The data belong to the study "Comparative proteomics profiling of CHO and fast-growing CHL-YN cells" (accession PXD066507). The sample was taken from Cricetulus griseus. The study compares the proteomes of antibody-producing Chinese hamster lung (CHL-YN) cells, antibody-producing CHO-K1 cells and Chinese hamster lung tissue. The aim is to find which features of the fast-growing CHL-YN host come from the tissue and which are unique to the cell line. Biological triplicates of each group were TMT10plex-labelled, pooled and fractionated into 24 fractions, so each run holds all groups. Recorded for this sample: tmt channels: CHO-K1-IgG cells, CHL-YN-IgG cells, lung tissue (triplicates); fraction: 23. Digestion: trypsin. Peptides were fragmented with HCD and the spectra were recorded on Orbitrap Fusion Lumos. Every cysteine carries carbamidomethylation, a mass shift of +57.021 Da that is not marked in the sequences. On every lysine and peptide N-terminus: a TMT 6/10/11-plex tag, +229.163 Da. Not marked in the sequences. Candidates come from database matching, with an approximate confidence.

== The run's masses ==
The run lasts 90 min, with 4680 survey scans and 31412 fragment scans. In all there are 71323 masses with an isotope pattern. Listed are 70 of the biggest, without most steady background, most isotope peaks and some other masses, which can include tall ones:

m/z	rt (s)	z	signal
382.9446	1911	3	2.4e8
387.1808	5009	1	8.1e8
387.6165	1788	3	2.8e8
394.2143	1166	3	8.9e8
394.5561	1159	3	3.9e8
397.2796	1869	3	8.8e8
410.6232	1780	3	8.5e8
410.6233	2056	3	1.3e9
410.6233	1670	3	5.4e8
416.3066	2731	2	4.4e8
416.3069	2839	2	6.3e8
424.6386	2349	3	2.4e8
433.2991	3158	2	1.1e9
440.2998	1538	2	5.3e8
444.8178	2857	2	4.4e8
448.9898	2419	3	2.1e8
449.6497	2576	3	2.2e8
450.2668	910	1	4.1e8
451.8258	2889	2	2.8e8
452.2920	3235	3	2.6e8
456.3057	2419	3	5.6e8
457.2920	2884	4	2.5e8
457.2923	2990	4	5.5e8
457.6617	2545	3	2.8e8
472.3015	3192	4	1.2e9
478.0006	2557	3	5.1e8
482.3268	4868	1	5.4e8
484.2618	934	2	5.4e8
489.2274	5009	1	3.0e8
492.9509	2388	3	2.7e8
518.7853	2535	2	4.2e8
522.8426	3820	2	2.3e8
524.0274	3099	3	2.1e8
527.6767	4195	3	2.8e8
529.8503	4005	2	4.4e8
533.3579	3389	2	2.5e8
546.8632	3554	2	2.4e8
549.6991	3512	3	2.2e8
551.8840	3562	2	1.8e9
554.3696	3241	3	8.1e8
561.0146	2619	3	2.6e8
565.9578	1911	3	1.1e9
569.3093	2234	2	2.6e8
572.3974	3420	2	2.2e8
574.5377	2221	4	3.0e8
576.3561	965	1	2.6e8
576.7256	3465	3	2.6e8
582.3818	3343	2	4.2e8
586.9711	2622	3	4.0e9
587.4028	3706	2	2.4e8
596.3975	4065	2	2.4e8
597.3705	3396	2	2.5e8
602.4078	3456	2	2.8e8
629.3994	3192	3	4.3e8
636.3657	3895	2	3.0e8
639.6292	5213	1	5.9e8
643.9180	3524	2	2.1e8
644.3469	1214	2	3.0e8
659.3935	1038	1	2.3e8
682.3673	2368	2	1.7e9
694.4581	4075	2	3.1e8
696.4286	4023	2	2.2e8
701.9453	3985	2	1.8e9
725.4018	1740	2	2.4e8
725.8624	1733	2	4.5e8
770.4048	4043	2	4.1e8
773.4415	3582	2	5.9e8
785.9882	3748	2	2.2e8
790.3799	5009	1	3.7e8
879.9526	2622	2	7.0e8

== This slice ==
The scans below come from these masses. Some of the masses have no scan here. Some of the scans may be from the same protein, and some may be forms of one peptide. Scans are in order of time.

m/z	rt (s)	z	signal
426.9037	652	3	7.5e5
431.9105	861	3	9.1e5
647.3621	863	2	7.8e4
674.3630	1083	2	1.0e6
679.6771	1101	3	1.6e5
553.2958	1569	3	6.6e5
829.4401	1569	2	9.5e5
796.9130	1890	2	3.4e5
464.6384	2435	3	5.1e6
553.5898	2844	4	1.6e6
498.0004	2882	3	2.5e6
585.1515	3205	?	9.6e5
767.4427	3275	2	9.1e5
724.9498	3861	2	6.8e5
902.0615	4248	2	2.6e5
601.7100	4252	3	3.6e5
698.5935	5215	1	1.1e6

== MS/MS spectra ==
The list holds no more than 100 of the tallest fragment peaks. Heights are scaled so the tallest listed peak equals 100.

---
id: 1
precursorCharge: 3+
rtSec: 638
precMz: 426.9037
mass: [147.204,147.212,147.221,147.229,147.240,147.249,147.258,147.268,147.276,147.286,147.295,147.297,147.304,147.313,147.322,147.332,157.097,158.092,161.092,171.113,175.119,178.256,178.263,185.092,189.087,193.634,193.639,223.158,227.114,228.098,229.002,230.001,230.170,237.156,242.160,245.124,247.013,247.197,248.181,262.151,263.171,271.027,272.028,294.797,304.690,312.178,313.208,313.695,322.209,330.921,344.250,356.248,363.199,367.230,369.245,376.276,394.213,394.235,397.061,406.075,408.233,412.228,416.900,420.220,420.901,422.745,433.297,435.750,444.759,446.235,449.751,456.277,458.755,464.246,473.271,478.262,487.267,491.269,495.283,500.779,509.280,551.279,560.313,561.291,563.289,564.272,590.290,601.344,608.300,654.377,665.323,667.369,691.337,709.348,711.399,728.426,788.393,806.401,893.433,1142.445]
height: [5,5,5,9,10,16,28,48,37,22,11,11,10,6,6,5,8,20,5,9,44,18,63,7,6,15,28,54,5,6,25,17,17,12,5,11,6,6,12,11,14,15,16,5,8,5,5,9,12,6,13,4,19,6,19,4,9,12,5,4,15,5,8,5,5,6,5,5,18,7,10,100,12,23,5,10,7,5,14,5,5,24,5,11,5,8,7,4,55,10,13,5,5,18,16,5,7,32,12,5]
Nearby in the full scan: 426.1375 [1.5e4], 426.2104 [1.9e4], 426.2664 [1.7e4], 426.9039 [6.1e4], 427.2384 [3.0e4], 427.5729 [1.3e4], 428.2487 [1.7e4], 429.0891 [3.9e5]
Rank 1: RSPTGSTTSR
Probability correct: 0.99
Source protein: CLIP-associating protein 1 (A0A8C2LVA9)
Peak assignments: 158.092 (y1-17); 175.119 (y1); 193.639 (b1^2); 230.170 (intact tag); 237.156 (b2^2); 245.124 (y2-17); 262.151 (y2); 363.199 (y3); 408.233 (b6^2); 420.901 (parent-18^3); 446.235 (y4-18); 449.751 (b7-18^2); 456.277 (b2-17); 458.755 (b7^2); 464.246 (y4); 509.280 (b8^2); 551.279 (y5); 590.290 (y6-18); 608.300 (y6); 654.377 (b4-17); 691.337 (y7-18); 709.348 (y7); 711.399 (b5-17); 728.426 (b5); 788.393 (y8-18); 806.401 (y8); 893.433 (y9)

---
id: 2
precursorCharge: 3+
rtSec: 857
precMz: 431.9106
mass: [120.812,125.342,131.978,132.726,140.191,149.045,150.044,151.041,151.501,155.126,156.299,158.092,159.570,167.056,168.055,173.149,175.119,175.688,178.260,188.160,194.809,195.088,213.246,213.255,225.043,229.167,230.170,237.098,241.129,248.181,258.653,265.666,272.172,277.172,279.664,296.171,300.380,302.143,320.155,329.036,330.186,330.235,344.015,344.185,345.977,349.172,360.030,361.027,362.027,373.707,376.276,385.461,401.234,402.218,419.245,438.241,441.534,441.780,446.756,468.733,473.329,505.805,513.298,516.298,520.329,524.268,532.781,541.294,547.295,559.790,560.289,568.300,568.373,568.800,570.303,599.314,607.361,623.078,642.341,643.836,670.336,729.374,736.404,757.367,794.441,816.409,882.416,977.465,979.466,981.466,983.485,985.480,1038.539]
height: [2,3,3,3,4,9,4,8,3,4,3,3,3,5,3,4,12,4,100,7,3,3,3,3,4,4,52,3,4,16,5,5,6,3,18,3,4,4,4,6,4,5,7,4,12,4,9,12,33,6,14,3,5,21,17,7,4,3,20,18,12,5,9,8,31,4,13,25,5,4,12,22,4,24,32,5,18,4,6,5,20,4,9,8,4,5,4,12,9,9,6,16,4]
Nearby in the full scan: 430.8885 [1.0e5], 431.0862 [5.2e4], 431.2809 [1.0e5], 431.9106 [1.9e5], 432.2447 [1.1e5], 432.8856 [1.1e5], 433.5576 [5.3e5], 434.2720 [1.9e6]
Rank 1: GDRESSGK
Probability correct: 0.95
Source protein: Transmembrane emp24 domain-containing protein 2 (TMED2, P49020)
Peak assignments: 230.170 (intact tag); 279.664 (b3^2); 344.185 (b4^2); 376.276 (y1); 402.218 (b2); 438.241 (y6-17^2); 446.756 (y6^2); 520.329 (y3); 541.294 (b3-17); 607.361 (y4); 670.336 (b4-17); 736.404 (y5); 757.367 (b5-17)

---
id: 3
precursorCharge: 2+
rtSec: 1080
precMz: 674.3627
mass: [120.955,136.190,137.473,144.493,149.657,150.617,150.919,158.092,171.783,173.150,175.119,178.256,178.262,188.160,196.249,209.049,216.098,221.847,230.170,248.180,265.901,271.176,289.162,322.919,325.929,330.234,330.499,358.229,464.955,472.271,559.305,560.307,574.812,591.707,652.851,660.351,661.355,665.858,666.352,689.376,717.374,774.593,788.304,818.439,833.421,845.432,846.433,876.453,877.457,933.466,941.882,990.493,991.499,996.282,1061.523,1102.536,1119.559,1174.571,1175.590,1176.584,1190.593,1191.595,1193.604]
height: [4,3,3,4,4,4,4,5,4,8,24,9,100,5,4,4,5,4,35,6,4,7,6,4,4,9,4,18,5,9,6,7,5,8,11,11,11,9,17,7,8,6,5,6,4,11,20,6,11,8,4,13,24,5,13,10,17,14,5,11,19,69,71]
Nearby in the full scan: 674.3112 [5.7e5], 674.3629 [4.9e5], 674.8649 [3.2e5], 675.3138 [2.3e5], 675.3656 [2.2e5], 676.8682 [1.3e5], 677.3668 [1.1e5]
Rank 1: QNSTGQSQIR
Probability correct: 0.99
Source protein: Ras GTPase-activating protein nGAP-like protein (H671_5g15045, A0A061HYI1)
Peak assignments: 158.092 (y1-17); 175.119 (y1); 230.170 (intact tag); 271.176 (y2-17); 330.234 (a1); 358.229 (b1); 472.271 (b2); 559.305 (b3); 660.351 (b4); 689.376 (a5); 717.374 (b5); 845.432 (b6); 876.453 (y8); 990.493 (y9)

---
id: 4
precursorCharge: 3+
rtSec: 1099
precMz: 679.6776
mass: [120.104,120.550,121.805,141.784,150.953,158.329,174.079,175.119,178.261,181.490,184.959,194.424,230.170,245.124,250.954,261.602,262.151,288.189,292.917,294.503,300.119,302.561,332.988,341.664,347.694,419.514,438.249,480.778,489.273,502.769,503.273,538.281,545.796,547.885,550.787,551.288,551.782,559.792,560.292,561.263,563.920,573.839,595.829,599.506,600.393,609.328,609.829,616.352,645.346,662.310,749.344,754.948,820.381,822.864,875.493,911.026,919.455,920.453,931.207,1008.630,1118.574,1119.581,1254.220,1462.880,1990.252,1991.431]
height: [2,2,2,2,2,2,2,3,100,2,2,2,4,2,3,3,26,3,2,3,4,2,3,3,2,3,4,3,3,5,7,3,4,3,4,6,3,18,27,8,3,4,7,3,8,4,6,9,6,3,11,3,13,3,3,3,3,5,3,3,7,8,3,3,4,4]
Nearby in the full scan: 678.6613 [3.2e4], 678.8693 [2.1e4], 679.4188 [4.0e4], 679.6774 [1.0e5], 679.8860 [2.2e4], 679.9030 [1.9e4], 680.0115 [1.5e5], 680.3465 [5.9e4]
Rank 1: RQSSGSATNVASTPSDSR
Probability correct: 0.90
Source protein: CLIP-associating protein 1 (A0A8C2LVA9)
Peak assignments: 175.119 (y1); 230.170 (intact tag); 245.124 (y2-17); 262.151 (y2); 300.119 (internal PSD); 502.769 (b8^2); 550.787 (b9-18^2); 559.792 (b9^2); 561.263 (y5); 609.328 (b10^2); 609.829 (b10^2 M+1); 662.310 (y6); 749.344 (y7); 820.381 (y8); 919.455 (y9); 1118.574 (b9); 1119.581 (b9 M+1)

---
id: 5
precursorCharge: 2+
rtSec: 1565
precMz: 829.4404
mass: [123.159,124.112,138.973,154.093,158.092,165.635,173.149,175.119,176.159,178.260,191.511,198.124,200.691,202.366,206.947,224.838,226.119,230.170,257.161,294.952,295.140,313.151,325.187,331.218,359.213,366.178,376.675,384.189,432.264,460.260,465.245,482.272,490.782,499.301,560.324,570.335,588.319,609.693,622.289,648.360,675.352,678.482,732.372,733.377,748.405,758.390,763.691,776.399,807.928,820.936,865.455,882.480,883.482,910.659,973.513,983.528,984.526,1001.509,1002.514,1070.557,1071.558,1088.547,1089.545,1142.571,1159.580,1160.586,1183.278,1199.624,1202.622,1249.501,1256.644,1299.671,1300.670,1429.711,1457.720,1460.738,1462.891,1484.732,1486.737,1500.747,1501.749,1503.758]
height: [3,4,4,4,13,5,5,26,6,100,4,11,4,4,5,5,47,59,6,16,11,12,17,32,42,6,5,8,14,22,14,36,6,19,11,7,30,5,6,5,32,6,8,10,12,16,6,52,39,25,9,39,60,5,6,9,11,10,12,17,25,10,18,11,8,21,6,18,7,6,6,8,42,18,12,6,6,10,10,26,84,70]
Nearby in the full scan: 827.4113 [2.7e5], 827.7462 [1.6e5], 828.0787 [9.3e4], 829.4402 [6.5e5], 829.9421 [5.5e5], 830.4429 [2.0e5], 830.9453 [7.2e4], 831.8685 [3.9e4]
Rank 1: ETQSTPQSAPQVR
Probability correct: 0.99
Source protein: Ras GTPase-activating protein nGAP-like protein (H671_5g15045, A0A061HYI1)
Peak assignments: 158.092 (y1-17); 175.119 (y1); 230.170 (intact tag); 257.161 (y2-17); 295.140 (internal PQS-18); 313.151 (internal PQS); 325.187 (internal PQV); 331.218 (a1); 359.213 (b1); 384.189 (internal PQSA); 432.264 (a2); 460.260 (b2); 482.272 (y4-17); 499.301 (y4); 560.324 (a3); 570.335 (y5); 588.319 (b3); 675.352 (b4); 748.405 (a5); 758.390 (b5-18); 776.399 (b5); 865.455 (y8-17); 882.480 (y8); 973.513 (a7); 983.528 (y9); 984.526 (y9 M+1); 1001.509 (b7); 1070.557 (y10); 1088.547 (b8); 1159.580 (b9); 1256.644 (b10); 1299.671 (y12)

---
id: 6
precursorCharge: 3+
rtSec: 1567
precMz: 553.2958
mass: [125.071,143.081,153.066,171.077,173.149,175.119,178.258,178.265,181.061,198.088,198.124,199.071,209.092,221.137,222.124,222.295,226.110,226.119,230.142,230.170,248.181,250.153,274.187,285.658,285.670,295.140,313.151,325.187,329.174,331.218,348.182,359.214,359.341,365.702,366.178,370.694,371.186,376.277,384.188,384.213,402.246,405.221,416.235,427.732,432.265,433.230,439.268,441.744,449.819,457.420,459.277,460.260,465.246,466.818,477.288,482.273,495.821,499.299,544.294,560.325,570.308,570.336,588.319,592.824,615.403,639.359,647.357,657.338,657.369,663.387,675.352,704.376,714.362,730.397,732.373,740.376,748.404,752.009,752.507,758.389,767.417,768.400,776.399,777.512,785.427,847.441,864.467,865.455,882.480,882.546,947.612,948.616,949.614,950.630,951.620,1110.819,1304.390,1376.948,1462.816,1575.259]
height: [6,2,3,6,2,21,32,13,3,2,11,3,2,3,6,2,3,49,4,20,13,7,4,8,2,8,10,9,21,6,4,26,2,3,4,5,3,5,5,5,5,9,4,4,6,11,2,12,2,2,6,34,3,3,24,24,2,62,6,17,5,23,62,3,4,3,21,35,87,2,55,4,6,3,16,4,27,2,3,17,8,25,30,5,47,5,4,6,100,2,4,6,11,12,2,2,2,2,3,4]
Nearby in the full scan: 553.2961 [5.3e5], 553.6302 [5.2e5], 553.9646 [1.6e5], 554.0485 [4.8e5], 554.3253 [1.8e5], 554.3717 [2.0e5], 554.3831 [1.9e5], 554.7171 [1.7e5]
The same neutral mass as scan 5, at another charge and at about the same time. Recurring here: scan 5's b2, b3, b4, b5, y1, y4, y5 and y8.
Rank 1: ETQSTPQSAPQVR
Probability correct: 0.99
Source protein: Ras GTPase-activating protein nGAP-like protein (H671_5g15045, A0A061HYI1)
Peak assignments: 175.119 (y1); 198.124 (internal PQ-28); 226.119 (internal PQ); 230.170 (intact tag); 250.153 (y4^2); 274.187 (y2); 285.670 (y5^2); 295.140 (internal PQS-18); 313.151 (internal PQS); 325.187 (internal PQV); 331.218 (a1); 359.214 (b1); 384.188 (internal PQSA); 384.213 (y7-18^2); 402.246 (y3); 432.265 (a2); 433.230 (y8-17^2); 441.744 (y8^2); 460.260 (b2); 482.273 (y4-17); 499.299 (y4); 560.325 (a3); 570.308 (b3-18); 570.336 (y5); 588.319 (b3); 639.359 (y6-18); 647.357 (a4); 657.338 (b4-18); 657.369 (y6); 675.352 (b4); 748.404 (a5); 758.389 (b5-18); 767.417 (y7-18); 768.400 (y7-17); 776.399 (b5); 785.427 (y7); 864.467 (y8-18); 865.455 (y8-17); 882.480 (y8)

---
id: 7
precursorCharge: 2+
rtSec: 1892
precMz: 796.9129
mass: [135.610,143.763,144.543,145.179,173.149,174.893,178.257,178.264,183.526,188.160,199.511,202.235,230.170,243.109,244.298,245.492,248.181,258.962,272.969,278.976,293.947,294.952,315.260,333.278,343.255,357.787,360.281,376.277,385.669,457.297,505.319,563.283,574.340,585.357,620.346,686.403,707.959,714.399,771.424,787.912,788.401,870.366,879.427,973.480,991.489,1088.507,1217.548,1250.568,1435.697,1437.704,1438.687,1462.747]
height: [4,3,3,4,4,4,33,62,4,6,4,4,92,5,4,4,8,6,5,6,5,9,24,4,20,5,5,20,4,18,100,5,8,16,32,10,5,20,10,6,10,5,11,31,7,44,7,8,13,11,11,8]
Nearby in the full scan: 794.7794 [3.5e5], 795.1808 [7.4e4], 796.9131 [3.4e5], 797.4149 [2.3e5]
Rank 1: INQEGSDN[Deamidated]EK
Probability correct: 0.99
Source protein: Protein Hook homolog 3 (A0A8C2LUY1)
Peak assignments: 230.170 (intact tag); 243.109 (internal NQ); 315.260 (a1); 343.255 (b1); 376.277 (y1); 457.297 (b2); 505.319 (y2); 585.357 (b3); 620.346 (y3); 686.403 (a4); 714.399 (b4); 771.424 (b5); 787.912 (parent-18^2); 788.401 (parent-17^2); 879.427 (y6); 973.480 (b7); 1088.507 (b8); 1217.548 (b9); 1250.568 (y9)

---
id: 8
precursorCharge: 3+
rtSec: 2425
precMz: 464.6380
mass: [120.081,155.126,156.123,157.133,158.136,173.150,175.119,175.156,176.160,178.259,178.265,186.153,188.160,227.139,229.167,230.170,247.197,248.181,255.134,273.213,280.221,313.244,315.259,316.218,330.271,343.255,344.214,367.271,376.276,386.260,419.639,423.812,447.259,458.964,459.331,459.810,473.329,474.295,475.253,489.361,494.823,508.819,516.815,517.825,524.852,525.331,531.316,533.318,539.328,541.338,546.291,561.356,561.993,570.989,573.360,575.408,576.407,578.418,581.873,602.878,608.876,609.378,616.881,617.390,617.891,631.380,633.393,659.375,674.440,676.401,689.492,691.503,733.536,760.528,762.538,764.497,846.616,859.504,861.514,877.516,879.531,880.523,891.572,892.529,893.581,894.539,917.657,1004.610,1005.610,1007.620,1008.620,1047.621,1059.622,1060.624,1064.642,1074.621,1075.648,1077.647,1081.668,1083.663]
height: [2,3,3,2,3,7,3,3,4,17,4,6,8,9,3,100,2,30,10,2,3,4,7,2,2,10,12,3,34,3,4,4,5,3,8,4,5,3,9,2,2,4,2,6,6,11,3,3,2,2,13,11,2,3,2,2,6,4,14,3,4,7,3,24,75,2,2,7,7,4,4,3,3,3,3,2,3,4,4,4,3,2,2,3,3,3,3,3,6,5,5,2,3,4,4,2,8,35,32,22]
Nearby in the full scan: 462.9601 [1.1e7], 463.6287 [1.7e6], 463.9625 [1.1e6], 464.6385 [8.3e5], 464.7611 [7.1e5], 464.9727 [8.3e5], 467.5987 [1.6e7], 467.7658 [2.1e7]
Rank 1: LMGAGKK
Probability correct: 0.90
Source protein: Small acidic protein (C3H11orf58, A0A3L7HU95)
Peak assignments: 230.170 (intact tag); 315.259 (a1); 343.255 (b1); 367.271 (y2^2); 376.276 (y1); 458.964 (parent-17^3); 459.810 (y5^2); 474.295 (b2); 508.819 (b6^2); 516.815 (y6-17^2); 525.331 (y6^2); 531.316 (b3); 631.380 (a5); 659.375 (b5); 733.536 (y2)

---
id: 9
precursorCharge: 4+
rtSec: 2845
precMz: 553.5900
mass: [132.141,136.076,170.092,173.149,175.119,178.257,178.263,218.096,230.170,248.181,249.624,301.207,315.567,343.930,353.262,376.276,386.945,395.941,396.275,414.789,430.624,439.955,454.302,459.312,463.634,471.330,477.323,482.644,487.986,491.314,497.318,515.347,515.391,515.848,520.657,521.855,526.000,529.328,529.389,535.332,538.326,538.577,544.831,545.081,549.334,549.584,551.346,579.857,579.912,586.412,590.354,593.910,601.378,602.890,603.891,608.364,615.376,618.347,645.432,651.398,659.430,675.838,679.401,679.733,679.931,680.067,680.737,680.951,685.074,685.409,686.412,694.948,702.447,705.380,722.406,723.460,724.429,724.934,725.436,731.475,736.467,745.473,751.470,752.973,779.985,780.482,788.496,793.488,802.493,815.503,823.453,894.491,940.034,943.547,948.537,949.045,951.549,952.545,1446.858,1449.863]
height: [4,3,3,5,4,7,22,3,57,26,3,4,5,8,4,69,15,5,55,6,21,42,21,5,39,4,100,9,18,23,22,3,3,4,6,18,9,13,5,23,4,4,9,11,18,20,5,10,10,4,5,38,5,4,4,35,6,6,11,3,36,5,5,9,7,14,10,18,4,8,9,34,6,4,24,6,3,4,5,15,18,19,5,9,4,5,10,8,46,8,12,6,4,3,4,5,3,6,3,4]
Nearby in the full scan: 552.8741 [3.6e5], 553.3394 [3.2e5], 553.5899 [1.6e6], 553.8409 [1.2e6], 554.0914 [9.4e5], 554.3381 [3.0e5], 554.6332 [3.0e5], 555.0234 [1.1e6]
Rank 1: KKLEMATNMTK
Probability correct: 0.99
Source protein: Switch-associated protein 70 (Swap70, G3I801)
Peak assignments: 230.170 (intact tag); 315.567 (b2^3); 353.262 (b3^3); 376.276 (y1); 396.275 (b4^3); 439.955 (b5^3); 459.312 (y2-18); 463.634 (b6^3); 477.323 (y2); 497.318 (b7^3); 529.389 (b3^2); 535.332 (b8^3); 549.334 (parent-17^4); 549.584 (parent-17^4 M+1); 590.354 (y3-18); 593.910 (b4^2); 608.364 (y3); 659.430 (b5^2); 694.948 (b6^2); 705.380 (y4-17); 722.406 (y4); 736.467 (b7-18^2); 745.473 (b7^2); 793.488 (b8-18^2); 802.493 (b8^2); 823.453 (y5); 894.491 (y6)

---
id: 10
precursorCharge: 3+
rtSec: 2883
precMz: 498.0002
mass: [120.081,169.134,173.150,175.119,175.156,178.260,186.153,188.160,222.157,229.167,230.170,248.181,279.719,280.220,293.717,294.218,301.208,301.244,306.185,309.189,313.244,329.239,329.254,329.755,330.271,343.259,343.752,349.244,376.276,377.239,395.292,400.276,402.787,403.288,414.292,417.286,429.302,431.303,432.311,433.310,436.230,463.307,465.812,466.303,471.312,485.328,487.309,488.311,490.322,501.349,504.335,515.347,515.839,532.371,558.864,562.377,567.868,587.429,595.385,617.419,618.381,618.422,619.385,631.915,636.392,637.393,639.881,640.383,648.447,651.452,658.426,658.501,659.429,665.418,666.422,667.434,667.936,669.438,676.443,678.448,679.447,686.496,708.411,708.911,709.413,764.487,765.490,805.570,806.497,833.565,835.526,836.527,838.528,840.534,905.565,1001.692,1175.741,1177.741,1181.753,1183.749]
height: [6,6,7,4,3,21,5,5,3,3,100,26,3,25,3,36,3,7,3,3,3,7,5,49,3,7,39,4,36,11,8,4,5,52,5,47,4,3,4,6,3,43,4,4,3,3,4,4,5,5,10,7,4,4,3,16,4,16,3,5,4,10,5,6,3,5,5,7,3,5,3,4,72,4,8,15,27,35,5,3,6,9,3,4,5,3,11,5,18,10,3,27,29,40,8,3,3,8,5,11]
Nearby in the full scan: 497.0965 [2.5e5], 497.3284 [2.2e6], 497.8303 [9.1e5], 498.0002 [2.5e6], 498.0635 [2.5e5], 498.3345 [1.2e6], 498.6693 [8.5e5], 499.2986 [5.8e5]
Rank 1: KVFPVSK
Probability correct: 0.99
Source protein: GTPase Era, mitochondrial (Eral1, A0A8C2MAT4)
Peak assignments: 120.081 (imm F); 230.170 (intact tag); 294.218 (b1^2); 343.752 (b2^2); 376.276 (y1); 417.286 (b3^2); 463.307 (y2); 465.812 (b4^2); 515.347 (b5^2); 558.864 (b6^2); 562.377 (y3); 587.429 (b1); 658.501 (a2); 659.429 (y4); 686.496 (b2); 805.570 (a3); 806.497 (y5); 833.565 (b3); 905.565 (y6)

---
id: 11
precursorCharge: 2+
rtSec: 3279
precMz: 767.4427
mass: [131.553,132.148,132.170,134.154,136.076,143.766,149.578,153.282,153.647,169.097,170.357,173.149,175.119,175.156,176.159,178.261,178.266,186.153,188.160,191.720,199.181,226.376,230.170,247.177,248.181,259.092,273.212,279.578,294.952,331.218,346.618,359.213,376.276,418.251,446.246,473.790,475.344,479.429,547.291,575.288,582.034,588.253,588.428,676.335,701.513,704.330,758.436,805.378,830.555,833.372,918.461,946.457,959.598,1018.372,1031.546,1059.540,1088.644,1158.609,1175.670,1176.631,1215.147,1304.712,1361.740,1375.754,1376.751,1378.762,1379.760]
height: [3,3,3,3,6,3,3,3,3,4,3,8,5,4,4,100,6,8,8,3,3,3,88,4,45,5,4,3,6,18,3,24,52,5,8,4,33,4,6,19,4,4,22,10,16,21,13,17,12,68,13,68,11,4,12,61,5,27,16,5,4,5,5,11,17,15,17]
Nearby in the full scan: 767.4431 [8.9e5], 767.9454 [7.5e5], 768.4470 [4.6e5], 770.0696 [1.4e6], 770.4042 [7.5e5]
Rank 1: ESEEELLVK
Probability correct: 0.99
Source protein: SH3 domain-containing protein C23A1.17-like (LOC118238570, A0A9J7GTX9)
Peak assignments: 230.170 (intact tag); 259.092 (internal EE); 331.218 (a1); 359.213 (b1); 376.276 (y1); 418.251 (a2); 446.246 (b2); 475.344 (y2); 547.291 (a3); 575.288 (b3); 588.428 (y3); 676.335 (a4); 701.513 (y4); 704.330 (b4); 758.436 (parent-18^2); 805.378 (a5); 830.555 (y5); 833.372 (b5); 918.461 (a6); 946.457 (b6); 959.598 (y6); 1031.546 (a7); 1059.540 (b7); 1088.644 (y7); 1158.609 (b8); 1175.670 (y8)

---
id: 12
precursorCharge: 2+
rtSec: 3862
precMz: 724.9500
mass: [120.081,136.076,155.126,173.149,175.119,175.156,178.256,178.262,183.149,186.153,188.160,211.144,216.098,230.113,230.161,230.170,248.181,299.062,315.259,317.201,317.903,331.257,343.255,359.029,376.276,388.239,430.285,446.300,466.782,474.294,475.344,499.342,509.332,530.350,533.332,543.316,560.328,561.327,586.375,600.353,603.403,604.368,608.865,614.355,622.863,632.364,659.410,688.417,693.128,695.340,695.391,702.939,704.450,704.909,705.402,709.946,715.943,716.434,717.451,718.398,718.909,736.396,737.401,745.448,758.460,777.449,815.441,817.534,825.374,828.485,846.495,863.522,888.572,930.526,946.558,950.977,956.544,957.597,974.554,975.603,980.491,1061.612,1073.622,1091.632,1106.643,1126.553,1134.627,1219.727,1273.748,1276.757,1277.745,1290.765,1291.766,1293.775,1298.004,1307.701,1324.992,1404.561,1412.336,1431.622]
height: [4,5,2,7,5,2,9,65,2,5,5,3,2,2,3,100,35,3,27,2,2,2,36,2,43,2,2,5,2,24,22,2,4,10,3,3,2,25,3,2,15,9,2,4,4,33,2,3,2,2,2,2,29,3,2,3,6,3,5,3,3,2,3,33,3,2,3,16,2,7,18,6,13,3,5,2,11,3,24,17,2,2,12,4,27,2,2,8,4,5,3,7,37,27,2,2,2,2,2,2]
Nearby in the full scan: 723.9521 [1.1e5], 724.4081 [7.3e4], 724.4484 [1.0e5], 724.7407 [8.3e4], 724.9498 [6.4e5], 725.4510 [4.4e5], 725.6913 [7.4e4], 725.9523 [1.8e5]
Rank 1: LMSALTQVK
Probability correct: 0.99
Source protein: Ras GTPase-activating protein nGAP-like protein (H671_5g15045, A0A061HYI1)
Peak assignments: 230.113 (internal TQ); 230.170 (intact tag); 315.259 (a1); 343.255 (b1); 376.276 (y1); 446.300 (a2); 474.294 (b2); 475.344 (y2); 533.332 (a3); 543.316 (b3-18); 561.327 (b3); 586.375 (y3-17); 603.403 (y3); 604.368 (a4); 614.355 (b4-18); 632.364 (b4); 704.450 (y4); 715.943 (parent-18^2); 716.434 (parent-17^2); 717.451 (a5); 745.448 (b5); 817.534 (y5); 828.485 (b6-18); 846.495 (b6); 888.572 (y6); 946.558 (a7); 956.544 (b7-18); 957.597 (y7-18); 974.554 (b7); 975.603 (y7); 1073.622 (b8); 1106.643 (y8)

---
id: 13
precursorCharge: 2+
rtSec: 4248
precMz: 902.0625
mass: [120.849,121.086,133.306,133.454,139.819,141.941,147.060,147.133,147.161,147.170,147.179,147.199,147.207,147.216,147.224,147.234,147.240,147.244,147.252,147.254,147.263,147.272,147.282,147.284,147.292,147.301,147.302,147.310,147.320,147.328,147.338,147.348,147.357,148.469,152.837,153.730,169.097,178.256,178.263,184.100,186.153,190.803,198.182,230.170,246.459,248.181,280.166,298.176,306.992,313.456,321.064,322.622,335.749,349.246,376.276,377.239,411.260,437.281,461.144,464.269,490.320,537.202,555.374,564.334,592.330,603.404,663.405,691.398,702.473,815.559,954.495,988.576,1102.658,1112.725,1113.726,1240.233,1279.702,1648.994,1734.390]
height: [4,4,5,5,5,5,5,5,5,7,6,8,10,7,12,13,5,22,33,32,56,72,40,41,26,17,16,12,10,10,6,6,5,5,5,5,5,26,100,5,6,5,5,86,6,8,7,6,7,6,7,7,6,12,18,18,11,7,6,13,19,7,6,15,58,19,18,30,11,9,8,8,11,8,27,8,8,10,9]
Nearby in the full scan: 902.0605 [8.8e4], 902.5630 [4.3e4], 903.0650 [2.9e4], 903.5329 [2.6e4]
Rank 1: FSQVPSILVLNK
Probability correct: 0.99
Source protein: GTPase Era, mitochondrial (Eral1, A0A8C2MAT4)
Peak assignments: 230.170 (intact tag); 349.246 (a1); 376.276 (y1); 377.239 (b1); 464.269 (b2); 490.320 (y2); 564.334 (a3); 592.330 (b3); 603.404 (y3); 663.405 (a4); 691.398 (b4); 702.473 (y4); 815.559 (y5); 988.576 (b7); 1112.725 (y8)

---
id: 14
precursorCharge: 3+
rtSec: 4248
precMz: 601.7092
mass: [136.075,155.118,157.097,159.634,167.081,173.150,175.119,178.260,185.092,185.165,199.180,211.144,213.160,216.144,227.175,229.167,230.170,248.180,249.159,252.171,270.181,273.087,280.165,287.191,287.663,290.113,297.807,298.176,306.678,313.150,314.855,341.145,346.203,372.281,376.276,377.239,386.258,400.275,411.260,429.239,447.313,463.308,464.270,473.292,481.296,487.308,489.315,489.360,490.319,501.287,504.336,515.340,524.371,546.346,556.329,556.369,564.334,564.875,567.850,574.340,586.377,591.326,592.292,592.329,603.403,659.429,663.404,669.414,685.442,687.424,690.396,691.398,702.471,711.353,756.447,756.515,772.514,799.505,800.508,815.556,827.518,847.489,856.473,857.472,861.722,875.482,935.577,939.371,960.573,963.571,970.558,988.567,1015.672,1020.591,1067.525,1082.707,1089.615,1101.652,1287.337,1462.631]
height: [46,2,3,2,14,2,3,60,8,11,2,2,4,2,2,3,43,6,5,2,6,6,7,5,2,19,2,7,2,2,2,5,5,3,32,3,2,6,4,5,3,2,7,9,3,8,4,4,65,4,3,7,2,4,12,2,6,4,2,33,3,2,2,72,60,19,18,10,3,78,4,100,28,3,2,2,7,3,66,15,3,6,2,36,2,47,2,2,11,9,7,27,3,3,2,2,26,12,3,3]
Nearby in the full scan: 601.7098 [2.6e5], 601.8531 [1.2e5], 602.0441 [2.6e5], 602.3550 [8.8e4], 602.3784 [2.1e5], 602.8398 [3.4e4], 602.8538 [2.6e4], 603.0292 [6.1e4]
Same neutral mass as scan 13, at another charge and at about the same time. Shared peaks include that scan's b3, b4, b7, y1, y2, y3, y4 and y5.
Rank 1: FSQVPSILVLNK
Probability correct: 0.99
Source protein: GTPase Era, mitochondrial (Eral1, A0A8C2MAT4)
Peak assignments: 157.097 (internal PS-28); 167.081 (internal PS-18); 185.092 (internal PS); 185.165 (internal LV-28); 199.180 (internal IL-28); 213.160 (internal LV); 227.175 (internal IL); 230.170 (intact tag); 280.165 (internal PSI-18); 298.176 (internal PSI); 376.276 (y1); 377.239 (b1); 411.260 (internal PSIL); 464.270 (b2); 473.292 (y2-17); 490.319 (y2); 564.334 (a3); 586.377 (y3-17); 592.329 (b3); 603.403 (y3); 663.404 (a4); 685.442 (y4-17); 691.398 (b4); 702.471 (y4); 815.556 (y5); 847.489 (a6); 857.472 (b6-18); 875.482 (b6); 960.573 (a7); 970.558 (b7-18); 988.567 (b7); 1015.672 (y7); 1101.652 (b8)

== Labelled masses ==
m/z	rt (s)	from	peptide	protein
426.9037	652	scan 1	RSPTGSTTSR	CLIP-associating protein 1 (A0A8C2LVA9)
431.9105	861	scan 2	GDRESSGK	TMED2
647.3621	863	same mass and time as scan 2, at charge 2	GDRESSGK	TMED2
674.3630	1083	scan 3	QNSTGQSQIR	Ras GTPase-activating protein nGAP-like protein (A0A061HYI1)
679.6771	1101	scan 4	RQSSGSATNVASTPSDSR	CLIP-associating protein 1 (A0A8C2LVA9)
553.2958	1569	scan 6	ETQSTPQSAPQVR	Ras GTPase-activating protein nGAP-like protein (A0A061HYI1)
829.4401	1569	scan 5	ETQSTPQSAPQVR	Ras GTPase-activating protein nGAP-like protein (A0A061HYI1)
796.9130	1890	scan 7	INQEGSDN[Deamidated]EK	Protein Hook homolog 3 (A0A8C2LUY1)
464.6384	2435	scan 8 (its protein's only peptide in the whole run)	LMGAGKK	C3H11orf58 (rests on one peptide)
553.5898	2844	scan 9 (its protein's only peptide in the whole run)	KKLEMATNMTK	Swap70 (rests on one peptide)
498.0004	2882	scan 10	KVFPVSK	Eral1
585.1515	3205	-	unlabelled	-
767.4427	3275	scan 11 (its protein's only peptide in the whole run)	ESEEELLVK	SH3 domain-containing protein C23A1.17-like (A0A9J7GTX9) (rests on one peptide)
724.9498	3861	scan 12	LMSALTQVK	Ras GTPase-activating protein nGAP-like protein (A0A061HYI1)
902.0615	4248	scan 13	FSQVPSILVLNK	Eral1
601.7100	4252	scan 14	FSQVPSILVLNK	Eral1
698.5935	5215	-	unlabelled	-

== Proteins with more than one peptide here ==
- Scans 1 and 4: 2 peptides of CLIP-associating protein 1 (A0A8C2LVA9). These scans cover residues 571-580 and 652-669 of its 1555 residues.
- Scans 3, 5, 6 and 12: 3 peptides of Ras GTPase-activating protein nGAP-like protein (H671_5g15045, A0A061HYI1). These scans cover residues 1067-1079, 1178-1187 and 1456-1464 of its 1496 residues.
- Scans 10, 13 and 14: 2 peptides of GTPase Era, mitochondrial (Eral1, A0A8C2MAT4). These scans cover residues 138-144 and 227-238 of its 438 residues.